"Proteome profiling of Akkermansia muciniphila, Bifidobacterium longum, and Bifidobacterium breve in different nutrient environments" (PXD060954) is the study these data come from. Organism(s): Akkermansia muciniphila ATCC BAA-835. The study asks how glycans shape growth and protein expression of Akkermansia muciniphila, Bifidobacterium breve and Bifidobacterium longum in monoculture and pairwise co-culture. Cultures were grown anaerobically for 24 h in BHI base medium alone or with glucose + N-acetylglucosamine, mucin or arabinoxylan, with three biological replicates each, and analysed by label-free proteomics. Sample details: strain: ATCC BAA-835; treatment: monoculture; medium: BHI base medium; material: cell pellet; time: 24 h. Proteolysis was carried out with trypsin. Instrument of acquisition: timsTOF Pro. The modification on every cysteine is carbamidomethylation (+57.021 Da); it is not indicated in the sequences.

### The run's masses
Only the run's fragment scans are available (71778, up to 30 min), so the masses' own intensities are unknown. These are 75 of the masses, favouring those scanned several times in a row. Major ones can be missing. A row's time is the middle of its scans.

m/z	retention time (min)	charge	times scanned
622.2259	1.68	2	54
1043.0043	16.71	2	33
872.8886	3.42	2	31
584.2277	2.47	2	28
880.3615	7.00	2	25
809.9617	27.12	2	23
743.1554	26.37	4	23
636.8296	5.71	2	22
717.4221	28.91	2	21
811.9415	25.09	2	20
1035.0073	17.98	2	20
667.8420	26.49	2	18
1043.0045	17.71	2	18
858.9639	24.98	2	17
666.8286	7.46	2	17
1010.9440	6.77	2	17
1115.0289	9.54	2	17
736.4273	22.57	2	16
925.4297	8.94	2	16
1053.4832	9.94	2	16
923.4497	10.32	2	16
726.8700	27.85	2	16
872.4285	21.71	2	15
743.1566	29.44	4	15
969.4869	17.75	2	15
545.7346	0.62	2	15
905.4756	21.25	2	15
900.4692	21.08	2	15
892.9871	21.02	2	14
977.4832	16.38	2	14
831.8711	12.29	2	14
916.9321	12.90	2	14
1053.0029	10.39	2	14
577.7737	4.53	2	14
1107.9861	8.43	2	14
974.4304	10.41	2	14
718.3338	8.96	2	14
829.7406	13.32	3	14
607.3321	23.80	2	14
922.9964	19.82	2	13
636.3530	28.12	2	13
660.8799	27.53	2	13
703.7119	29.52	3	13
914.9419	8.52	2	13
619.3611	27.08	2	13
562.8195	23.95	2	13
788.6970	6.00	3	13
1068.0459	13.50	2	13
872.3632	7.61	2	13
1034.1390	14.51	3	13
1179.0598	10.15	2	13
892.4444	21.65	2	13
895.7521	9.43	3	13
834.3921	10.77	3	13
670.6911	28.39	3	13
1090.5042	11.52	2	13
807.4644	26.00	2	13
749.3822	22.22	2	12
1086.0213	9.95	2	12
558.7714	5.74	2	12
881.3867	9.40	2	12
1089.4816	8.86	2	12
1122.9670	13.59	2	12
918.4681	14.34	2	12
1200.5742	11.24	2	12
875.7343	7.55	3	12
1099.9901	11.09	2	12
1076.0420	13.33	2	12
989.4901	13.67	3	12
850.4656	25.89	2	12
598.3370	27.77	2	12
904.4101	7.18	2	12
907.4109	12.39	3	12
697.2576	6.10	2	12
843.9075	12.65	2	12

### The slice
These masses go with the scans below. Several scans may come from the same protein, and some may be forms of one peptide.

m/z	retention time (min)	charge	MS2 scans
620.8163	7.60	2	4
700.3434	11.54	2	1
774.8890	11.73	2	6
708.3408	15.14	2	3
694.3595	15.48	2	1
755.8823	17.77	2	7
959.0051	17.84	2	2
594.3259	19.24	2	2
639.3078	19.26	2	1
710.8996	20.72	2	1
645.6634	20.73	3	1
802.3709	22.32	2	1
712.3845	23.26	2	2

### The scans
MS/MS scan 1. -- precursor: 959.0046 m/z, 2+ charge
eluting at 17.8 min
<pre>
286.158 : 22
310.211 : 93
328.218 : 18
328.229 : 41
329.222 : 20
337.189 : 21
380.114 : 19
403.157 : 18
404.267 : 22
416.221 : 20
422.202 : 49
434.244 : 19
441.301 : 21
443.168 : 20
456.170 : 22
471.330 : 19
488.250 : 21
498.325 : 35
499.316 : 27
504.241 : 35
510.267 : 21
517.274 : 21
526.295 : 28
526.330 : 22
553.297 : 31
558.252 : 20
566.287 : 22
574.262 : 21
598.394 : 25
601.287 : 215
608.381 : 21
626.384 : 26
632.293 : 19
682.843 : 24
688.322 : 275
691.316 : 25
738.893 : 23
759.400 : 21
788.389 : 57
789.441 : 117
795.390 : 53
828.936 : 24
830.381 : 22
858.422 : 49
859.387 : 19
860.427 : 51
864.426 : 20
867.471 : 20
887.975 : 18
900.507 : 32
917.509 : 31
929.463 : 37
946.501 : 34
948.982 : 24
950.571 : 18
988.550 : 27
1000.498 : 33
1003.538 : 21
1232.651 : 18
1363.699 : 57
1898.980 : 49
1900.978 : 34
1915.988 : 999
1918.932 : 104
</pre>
Leading candidate: LTLIGQYQAAAVSPN[+0.9840]GANK
Confidence in the match: 75%
Also possible: LTLIGQYQAAAVSPNGAN[+0.9840]K (15%)
Source protein: Alginate export domain-containing protein (Amuc_0227, B2UMC1)
Matched peaks (best match): 310.211 is b_3-18 | 328.218 is b_3 | 441.301 is b_4 | 498.325 is b_5 | 504.241 is y_5 | 601.287 is y_6 | 608.381 is b_6-18 | 626.384 is b_6 | 688.322 is y_7 | 789.441 is b_7 | 795.390 is y_16^2 | 858.422 is y_9 | 917.509 is b_8 | 929.463 is y_10 | 988.550 is b_9 | 1000.498 is y_11

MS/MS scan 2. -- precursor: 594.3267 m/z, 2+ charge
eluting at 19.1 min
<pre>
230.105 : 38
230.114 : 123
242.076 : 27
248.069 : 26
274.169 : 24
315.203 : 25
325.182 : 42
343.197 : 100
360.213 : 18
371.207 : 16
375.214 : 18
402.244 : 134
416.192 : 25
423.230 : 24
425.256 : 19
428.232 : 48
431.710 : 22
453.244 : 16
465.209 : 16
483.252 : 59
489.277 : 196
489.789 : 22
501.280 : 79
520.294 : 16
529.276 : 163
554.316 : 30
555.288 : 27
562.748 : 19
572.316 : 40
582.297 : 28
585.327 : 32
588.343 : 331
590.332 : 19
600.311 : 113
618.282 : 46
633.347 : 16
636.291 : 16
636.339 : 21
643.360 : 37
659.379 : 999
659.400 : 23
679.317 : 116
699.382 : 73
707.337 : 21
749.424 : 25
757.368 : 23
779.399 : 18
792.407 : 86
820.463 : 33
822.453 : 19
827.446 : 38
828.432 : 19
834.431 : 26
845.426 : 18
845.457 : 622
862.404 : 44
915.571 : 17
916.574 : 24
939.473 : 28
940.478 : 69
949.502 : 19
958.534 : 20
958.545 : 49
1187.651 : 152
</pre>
Leading candidate: TGALWAVSGGLR
Confidence in the match: 99%
Source protein: Uncharacterized protein (Amuc_0032, B2UL90)
Matched peaks: 230.114 is b_3 | 315.203 is a_4 | 325.182 is b_4-18 | 343.197 is b_4 | 371.207 is int(ALW) | 402.244 is y_4 | 423.230 is y_8^2 | 489.277 is y_5 | 501.280 is a_5 | 529.276 is b_5 | 572.316 is a_6 | 582.297 is b_6-18 | 585.327 is prec-18^2 | 588.343 is y_6 | 600.311 is b_6 | 659.379 is y_7 | 699.382 is b_7 | 827.446 is y_8-18 | 828.432 is y_8-17 | 845.457 is y_8 | 958.545 is y_9 | 1187.651 is prec

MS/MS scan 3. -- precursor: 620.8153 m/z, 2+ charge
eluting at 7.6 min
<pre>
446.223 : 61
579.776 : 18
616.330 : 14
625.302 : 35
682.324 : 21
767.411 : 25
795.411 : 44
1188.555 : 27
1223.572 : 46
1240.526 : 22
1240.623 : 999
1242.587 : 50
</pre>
Leading candidate: no confident match

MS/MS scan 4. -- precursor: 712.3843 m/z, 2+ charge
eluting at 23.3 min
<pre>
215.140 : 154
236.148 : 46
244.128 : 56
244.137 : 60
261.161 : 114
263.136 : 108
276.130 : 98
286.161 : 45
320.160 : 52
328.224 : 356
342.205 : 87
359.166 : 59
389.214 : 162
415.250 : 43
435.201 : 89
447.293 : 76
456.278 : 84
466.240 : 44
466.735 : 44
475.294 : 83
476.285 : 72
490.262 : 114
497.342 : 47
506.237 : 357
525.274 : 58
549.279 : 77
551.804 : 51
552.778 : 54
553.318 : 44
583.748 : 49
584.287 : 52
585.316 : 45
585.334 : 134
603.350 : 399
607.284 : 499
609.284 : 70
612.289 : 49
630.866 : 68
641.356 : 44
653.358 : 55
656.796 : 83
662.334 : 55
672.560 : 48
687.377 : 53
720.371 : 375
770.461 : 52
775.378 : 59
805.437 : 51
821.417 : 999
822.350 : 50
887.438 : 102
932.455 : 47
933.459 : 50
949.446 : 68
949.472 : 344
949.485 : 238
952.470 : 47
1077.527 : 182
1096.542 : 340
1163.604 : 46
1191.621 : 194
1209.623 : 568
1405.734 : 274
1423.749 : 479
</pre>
Leading candidate: TILFQTLTAMER
Confidence in the match: 99%
Source protein: RNA polymerase, sigma-24 subunit, ECF subfamily (Amuc_1158, B2UR98)
Matched peaks: 215.140 is b_2 | 261.161 is int(LF) | 328.224 is b_3 | 435.201 is y_3 | 447.293 is a_4 | 466.240 is y_8-18^2 | 466.735 is y_8-17^2 | 475.294 is b_4 | 490.262 is int(LFQT) | 506.237 is y_4 | 585.334 is b_5-18 | 603.350 is b_5 | 607.284 is y_5 | 653.358 is y_11-17^2 | 687.377 is b_6-17 | 720.371 is y_6 | 821.417 is y_7 | 932.455 is y_8-17 | 933.459 is y_8-17 13C | 949.472 is y_8 | 1096.542 is y_9 | 1191.621 is y_10-18 | 1209.623 is y_10

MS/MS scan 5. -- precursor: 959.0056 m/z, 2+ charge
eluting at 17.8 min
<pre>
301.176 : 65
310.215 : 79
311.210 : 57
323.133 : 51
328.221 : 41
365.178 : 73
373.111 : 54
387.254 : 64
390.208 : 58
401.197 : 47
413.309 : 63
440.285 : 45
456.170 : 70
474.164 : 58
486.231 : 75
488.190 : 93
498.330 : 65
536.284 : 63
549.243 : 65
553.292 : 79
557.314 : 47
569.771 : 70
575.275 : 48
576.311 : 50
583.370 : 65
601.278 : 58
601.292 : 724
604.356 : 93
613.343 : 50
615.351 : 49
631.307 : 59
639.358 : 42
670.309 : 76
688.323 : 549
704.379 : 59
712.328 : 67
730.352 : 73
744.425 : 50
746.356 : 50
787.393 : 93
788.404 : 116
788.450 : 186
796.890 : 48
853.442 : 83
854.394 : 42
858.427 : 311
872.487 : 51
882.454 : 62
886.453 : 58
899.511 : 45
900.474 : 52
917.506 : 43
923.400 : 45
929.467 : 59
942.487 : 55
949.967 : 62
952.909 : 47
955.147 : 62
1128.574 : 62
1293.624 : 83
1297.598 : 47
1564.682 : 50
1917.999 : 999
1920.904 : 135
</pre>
Leading candidate: LTLIGQYQAAAVSPN[+0.9840]GANK
Confidence in the match: 55%
Also possible: LTLIGQYQAAAVSPNGAN[+0.9840]K (15%)
Source protein: Alginate export domain-containing protein (Amuc_0227, B2UMC1), if the peptide is right
Matched peaks (best match): 310.215 is b_3-18 | 328.221 is b_3 | 498.330 is b_5 | 601.292 is y_6 | 670.309 is y_7-18 | 688.323 is y_7 | 730.352 is y_15-17^2 | 787.393 is y_8 | 858.427 is y_9 | 900.474 is b_8-17 | 917.506 is b_8 | 929.467 is y_10 | 1128.574 is y_12

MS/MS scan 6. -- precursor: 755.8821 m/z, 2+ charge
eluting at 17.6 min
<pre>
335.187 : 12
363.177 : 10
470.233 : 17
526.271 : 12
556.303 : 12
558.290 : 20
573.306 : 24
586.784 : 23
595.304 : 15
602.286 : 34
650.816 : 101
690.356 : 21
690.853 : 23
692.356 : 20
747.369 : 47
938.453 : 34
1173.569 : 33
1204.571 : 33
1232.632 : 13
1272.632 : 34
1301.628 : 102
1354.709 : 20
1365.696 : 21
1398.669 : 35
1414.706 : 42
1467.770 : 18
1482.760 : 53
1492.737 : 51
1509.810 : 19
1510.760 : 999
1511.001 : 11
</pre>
Leading candidate: no peptide assigned

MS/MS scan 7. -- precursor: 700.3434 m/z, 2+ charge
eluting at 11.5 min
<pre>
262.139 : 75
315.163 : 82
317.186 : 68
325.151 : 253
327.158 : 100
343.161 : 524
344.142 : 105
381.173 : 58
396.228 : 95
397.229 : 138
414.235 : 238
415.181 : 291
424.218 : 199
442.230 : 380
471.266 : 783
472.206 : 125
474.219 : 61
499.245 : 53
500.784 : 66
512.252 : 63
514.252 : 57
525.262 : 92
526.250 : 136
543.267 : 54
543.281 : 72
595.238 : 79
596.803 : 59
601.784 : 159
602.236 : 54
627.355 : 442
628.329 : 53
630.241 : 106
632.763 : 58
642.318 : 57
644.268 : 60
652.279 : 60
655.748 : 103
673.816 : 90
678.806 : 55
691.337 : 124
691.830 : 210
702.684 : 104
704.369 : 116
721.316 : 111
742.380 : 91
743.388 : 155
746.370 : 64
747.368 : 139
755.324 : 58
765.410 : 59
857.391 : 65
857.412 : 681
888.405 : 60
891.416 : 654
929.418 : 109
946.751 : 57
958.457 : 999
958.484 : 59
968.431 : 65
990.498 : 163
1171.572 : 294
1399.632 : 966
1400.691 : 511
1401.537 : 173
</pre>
Leading candidate: EVNVTDDGVGPAAR
Confidence in the match: 99%
Source protein: RNA polymerase, sigma-24 subunit, ECF subfamily (Amuc_1158, B2UR98)
Matched peaks: 315.163 is a_3 | 325.151 is b_3-18 | 343.161 is b_3 | 414.235 is a_4 | 424.218 is b_4-18 | 442.230 is b_4 | 471.266 is y_5 | 525.262 is b_5-18 | 526.250 is b_5-17 | 543.281 is b_5 | 627.355 is y_7 | 691.337 is prec-18^2 | 691.830 is prec-17^2 | 742.380 is y_8 | 755.324 is b_7-18 | 857.412 is y_9 | 929.418 is b_9 | 958.457 is y_10 | 968.431 is b_10-18 | 1171.572 is y_12

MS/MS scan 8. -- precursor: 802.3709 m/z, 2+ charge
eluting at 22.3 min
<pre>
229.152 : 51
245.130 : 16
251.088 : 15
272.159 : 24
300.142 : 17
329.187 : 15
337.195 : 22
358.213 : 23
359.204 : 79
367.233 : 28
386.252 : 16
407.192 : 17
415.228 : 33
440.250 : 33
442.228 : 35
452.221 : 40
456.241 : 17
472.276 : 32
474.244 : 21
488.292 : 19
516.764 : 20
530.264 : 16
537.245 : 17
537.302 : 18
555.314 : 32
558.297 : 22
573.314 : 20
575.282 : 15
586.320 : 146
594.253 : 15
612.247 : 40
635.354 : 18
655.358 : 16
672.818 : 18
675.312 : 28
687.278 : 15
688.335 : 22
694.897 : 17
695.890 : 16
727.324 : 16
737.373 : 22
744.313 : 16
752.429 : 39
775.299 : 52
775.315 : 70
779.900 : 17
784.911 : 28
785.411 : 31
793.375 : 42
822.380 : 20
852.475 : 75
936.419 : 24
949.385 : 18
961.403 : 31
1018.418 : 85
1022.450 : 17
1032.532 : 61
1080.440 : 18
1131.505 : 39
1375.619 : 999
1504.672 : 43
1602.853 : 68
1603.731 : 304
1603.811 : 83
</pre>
Leading candidate: VEPFLGWYCGYGR
Confidence in the match: 99%
Source protein: Uncharacterized protein (Amuc_0032, B2UL90)
Matched peaks: 245.130 is int(PF) | 358.213 is int(PFL) | 452.221 is y_4 | 586.320 is b_5 | 612.247 is y_5 | 744.313 is y_12-17^2 | 775.315 is y_6 | 793.375 is prec-18^2 | 961.403 is y_7 | 1018.418 is y_8 | 1131.505 is y_9 | 1375.619 is y_11 | 1504.672 is y_12 | 1603.731 is prec

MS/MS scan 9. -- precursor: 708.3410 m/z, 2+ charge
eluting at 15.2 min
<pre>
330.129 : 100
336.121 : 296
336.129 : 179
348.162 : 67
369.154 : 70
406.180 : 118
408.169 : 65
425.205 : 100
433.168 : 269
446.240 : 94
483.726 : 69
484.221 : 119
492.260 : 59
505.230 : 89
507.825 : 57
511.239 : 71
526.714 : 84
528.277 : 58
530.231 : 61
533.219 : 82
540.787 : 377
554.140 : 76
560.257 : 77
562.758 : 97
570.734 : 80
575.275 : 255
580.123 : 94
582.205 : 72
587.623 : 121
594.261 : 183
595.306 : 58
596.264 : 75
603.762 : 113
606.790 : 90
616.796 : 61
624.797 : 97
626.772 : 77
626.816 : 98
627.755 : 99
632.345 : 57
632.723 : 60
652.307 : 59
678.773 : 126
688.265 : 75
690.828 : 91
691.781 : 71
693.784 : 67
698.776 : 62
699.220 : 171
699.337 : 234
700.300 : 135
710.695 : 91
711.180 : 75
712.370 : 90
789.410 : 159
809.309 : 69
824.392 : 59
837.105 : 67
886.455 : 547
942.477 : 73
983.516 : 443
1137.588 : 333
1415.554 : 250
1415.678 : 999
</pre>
Leading candidate: YDGPPPLTEVDGR
Confidence in the match: 99%
Source protein: Uncharacterized protein (Amuc_0032, B2UL90)
Matched peaks: 336.121 is b_3 | 433.168 is b_4 | 446.240 is y_4 | 492.260 is y_9^2 | 530.231 is b_5 | 540.787 is y_10^2 | 575.275 is y_5 | 626.816 is y_12^2 | 699.337 is prec-18^2 | 789.410 is y_7 | 886.455 is y_8 | 983.516 is y_9 | 1137.588 is y_11 | 1415.678 is prec

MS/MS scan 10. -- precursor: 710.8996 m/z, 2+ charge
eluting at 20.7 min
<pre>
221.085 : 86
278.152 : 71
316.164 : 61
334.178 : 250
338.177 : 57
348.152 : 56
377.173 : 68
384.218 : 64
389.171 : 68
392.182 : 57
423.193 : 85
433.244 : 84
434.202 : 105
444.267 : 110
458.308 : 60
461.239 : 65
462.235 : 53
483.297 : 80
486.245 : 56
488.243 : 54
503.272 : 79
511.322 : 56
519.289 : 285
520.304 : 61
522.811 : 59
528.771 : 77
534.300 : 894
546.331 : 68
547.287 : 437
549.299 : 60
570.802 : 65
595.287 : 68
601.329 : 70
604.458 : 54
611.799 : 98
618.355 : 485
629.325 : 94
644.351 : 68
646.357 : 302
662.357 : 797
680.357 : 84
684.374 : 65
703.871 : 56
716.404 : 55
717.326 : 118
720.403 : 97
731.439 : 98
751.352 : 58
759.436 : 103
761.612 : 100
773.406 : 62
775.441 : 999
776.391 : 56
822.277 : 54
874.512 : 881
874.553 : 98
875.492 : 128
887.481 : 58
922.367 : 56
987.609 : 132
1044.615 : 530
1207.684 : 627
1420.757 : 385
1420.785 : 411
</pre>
Leading candidate: NVYGLVLQPVYR
Confidence in the match: 99%
Source protein: Alginate export domain-containing protein (Amuc_0227, B2UMC1)
Matched peaks: 338.177 is y_2 | 433.244 is int(VYGL) | 434.202 is b_4 | 519.289 is a_5 | 522.811 is y_9^2 | 534.300 is y_4 | 547.287 is b_5 | 618.355 is a_6 | 629.325 is b_6-17 | 646.357 is b_6 | 662.357 is y_5 | 731.439 is a_7 | 759.436 is b_7 | 775.441 is y_6 | 874.512 is y_7 | 987.609 is y_8 | 1044.615 is y_9 | 1207.684 is y_10 | 1420.785 is prec

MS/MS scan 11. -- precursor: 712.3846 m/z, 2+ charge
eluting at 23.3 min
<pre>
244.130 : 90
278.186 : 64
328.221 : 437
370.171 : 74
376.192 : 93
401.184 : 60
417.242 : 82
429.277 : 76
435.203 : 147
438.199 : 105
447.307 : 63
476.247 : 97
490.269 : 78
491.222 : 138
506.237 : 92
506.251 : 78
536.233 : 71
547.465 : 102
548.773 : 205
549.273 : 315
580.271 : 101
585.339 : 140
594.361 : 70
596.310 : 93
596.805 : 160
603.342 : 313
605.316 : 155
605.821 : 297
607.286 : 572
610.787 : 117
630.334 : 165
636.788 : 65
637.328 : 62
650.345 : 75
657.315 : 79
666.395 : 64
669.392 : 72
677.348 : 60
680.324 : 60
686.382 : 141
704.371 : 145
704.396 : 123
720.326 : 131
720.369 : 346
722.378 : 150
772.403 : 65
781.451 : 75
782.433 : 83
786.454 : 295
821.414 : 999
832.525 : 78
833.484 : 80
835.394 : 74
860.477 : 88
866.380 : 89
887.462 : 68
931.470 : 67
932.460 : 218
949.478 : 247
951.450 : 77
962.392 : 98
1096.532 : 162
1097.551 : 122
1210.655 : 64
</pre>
Same precursor as scan 4 and at about the same time. Shared peaks include scan 4's b_5, y_3, y_4, y_5, y_6, y_7, y_8 and y_9.
Leading candidate: TILFQTLTAMER
Confidence in the match: 99%
Source protein: RNA polymerase, sigma-24 subunit, ECF subfamily (Amuc_1158, B2UR98)
Matched peaks: 328.221 is b_3 | 435.203 is y_3 | 506.237 is y_4 | 548.773 is y_9^2 | 585.339 is b_5-18 | 596.310 is y_10-18^2 | 596.805 is y_10-17^2 | 603.342 is b_5 | 605.316 is y_10^2 | 607.286 is y_5 | 686.382 is b_6-18 | 704.396 is b_6 | 720.369 is y_6 | 821.414 is y_7 | 931.470 is y_8-18 | 949.478 is y_8 | 1096.532 is y_9

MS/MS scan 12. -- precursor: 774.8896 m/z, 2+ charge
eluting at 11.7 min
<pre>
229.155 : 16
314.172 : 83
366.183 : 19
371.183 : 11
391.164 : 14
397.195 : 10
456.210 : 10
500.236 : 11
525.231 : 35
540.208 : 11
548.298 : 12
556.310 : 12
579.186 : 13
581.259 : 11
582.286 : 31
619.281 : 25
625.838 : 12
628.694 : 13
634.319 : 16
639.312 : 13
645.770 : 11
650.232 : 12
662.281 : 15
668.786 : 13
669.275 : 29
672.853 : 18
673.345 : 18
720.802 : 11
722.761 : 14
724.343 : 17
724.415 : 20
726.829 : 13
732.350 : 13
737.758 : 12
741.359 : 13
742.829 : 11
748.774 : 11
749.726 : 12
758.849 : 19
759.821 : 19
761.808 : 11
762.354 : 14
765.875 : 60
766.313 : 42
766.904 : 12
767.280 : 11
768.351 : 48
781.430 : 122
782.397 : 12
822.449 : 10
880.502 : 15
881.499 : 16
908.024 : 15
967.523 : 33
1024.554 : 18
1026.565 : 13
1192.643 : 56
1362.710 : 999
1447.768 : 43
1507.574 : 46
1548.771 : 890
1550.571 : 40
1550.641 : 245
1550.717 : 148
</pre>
Leading candidate: no reliable match

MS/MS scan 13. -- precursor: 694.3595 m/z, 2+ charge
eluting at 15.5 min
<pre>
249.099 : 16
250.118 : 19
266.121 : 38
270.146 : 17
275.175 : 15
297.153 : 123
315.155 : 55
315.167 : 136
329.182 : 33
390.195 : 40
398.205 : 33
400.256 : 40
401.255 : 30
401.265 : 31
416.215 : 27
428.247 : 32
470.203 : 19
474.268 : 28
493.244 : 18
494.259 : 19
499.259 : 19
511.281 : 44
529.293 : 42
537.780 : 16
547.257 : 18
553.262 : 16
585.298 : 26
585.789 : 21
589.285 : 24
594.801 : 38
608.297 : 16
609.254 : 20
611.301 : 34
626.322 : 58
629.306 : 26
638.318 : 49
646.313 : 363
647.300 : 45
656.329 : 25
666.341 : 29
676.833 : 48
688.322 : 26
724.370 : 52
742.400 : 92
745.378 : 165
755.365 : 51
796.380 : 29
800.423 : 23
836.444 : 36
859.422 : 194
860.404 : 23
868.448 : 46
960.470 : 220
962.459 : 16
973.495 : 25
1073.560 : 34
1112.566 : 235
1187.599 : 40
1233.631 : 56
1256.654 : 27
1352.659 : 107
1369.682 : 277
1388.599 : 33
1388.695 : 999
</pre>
Leading candidate: LSNLTNVGDLEGR
Confidence in the match: 99%
Source protein: Alginate export domain-containing protein (Amuc_0227, B2UMC1)
Matched peaks: 297.153 is b_3-18 | 315.167 is b_3 | 329.182 is int(NLT) | 400.256 is a_4 | 416.215 is int(SNLT) | 428.247 is b_4 | 474.268 is y_4 | 511.281 is b_5-18 | 529.293 is b_5 | 585.298 is y_11-18^2 | 585.789 is y_11-17^2 | 589.285 is y_5 | 626.322 is b_6-17 | 629.306 is y_12-17^2 | 646.313 is y_6 | 742.400 is b_7 | 745.378 is y_7 | 859.422 is y_8 | 960.470 is y_9 | 1073.560 is y_10 | 1187.599 is y_11
Likely also present: HQGGIMVLYADGK, charge 2, m/z 694.85; its peaks: 266.121 is b_2 | 390.195 is y_4 | 553.262 is y_5 | 666.341 is y_6 | 836.444 is b_8

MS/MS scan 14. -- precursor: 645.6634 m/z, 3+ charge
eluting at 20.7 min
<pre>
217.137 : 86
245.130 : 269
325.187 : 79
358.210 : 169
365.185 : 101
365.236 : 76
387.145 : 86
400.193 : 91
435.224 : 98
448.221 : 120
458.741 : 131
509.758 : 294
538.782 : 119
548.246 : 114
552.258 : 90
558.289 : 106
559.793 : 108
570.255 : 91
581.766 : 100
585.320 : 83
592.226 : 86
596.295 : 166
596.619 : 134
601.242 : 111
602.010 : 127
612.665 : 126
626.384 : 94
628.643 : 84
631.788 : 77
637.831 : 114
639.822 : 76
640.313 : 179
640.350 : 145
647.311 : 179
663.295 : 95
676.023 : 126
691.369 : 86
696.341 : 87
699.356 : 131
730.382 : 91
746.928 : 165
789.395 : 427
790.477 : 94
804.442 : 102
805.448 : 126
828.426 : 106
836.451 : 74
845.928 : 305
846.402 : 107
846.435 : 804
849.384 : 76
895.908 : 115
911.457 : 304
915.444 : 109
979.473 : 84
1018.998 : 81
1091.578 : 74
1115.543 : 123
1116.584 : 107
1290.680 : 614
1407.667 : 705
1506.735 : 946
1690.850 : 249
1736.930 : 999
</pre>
Leading candidate: LMLAVEYVTSHVDSATAK
Confidence in the match: 99%
Source protein: Alginate export domain-containing protein (Amuc_0227, B2UMC1)
Matched peaks: 217.137 is a_2 | 245.130 is b_2 | 358.210 is b_3 | 558.289 is y_11^2 | 639.822 is y_12^2 | 691.369 is y_7 | 789.395 is y_15^2 | 828.426 is y_8 | 845.928 is y_16^2 | 911.457 is y_17^2 | 915.444 is y_9 | 1115.543 is y_11 | 1407.667 is y_13 | 1506.735 is y_14 | 1690.850 is y_16

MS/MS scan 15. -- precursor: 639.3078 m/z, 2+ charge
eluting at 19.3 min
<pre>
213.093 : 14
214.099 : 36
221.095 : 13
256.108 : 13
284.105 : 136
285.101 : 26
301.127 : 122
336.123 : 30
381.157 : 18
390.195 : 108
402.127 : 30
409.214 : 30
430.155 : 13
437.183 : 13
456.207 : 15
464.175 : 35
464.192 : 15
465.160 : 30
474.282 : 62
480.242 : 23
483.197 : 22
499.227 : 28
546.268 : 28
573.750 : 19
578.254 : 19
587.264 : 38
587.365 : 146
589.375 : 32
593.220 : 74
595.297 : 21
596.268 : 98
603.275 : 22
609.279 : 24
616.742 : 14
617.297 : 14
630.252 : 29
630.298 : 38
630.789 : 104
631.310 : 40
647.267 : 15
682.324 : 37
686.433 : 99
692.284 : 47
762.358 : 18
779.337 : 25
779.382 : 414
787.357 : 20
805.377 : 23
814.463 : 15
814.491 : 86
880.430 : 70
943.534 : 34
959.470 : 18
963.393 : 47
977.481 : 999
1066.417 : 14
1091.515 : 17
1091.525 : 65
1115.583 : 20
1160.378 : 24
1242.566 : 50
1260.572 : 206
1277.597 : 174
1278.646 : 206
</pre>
Leading candidate: WNPTPSWSFR
Confidence in the match: 99%
Source protein: Uncharacterized protein (Amuc_0032, B2UL90)
Matched peaks: 284.105 is b_2-17 | 301.127 is b_2 | 381.157 is b_3-17 | 390.195 is y_6^2 | 409.214 is y_3 | 480.242 is y_8-18^2 | 499.227 is b_4 | 546.268 is y_9^2 | 595.297 is y_4 | 630.298 is prec-18^2 | 630.789 is prec-17^2 | 682.324 is y_5 | 762.358 is y_6-17 | 779.382 is y_6 | 880.430 is y_7 | 959.470 is y_8-18 | 977.481 is y_8 | 1091.525 is y_9 | 1277.597 is prec
Likely also present: YGDEQVLIWR, charge 2, m/z 639.83; its peaks: 465.160 is b_4 | 474.282 is y_3 | 587.365 is y_4 | 593.220 is b_5 | 686.433 is y_5 | 692.284 is b_6 | 814.491 is y_6 | 943.534 is y_7 | 1115.583 is y_9

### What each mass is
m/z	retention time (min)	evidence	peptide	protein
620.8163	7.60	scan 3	no label	-
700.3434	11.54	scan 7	EVNVTDDGVGPAAR	RNA polymerase, sigma-24 subunit, ECF subfamily (B2UR98)
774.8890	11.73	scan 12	no label	-
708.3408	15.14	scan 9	YDGPPPLTEVDGR	Uncharacterized protein (B2UL90)
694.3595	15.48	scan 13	LSNLTNVGDLEGR	Alginate export domain-containing protein (B2UMC1)
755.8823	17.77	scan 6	no label	-
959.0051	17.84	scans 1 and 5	LTLIGQYQAAAVSPN[+0.9840]GANK (site uncertain)	Alginate export domain-containing protein (B2UMC1)
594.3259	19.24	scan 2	TGALWAVSGGLR	Uncharacterized protein (B2UL90)
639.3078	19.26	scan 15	WNPTPSWSFR	Uncharacterized protein (B2UL90)
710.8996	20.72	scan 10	NVYGLVLQPVYR	Alginate export domain-containing protein (B2UMC1)
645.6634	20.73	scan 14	LMLAVEYVTSHVDSATAK	Alginate export domain-containing protein (B2UMC1)
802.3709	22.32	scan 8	VEPFLGWYCGYGR	Uncharacterized protein (B2UL90)
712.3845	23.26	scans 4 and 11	TILFQTLTAMER	RNA polymerase, sigma-24 subunit, ECF subfamily (B2UR98)

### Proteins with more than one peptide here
- Scans 1, 10, 13 and 14: 4 peptides of Alginate export domain-containing protein (Amuc_0227, B2UMC1). These scans cover residues 58-76, 106-118, 309-320 and 381-398 of its 413 residues. Scan 5 may belong here too.
- Scans 2, 8, 9 and 15: 4 peptides of Uncharacterized protein (Amuc_0032, B2UL90). These scans cover residues 18-30, 135-144 and 199-223 of its 239 residues.
- Scans 4, 7 and 11: 2 peptides of RNA polymerase, sigma-24 subunit, ECF subfamily (Amuc_1158, B2UR98). These scans cover residues 73-84 and 97-110 of its 198 residues.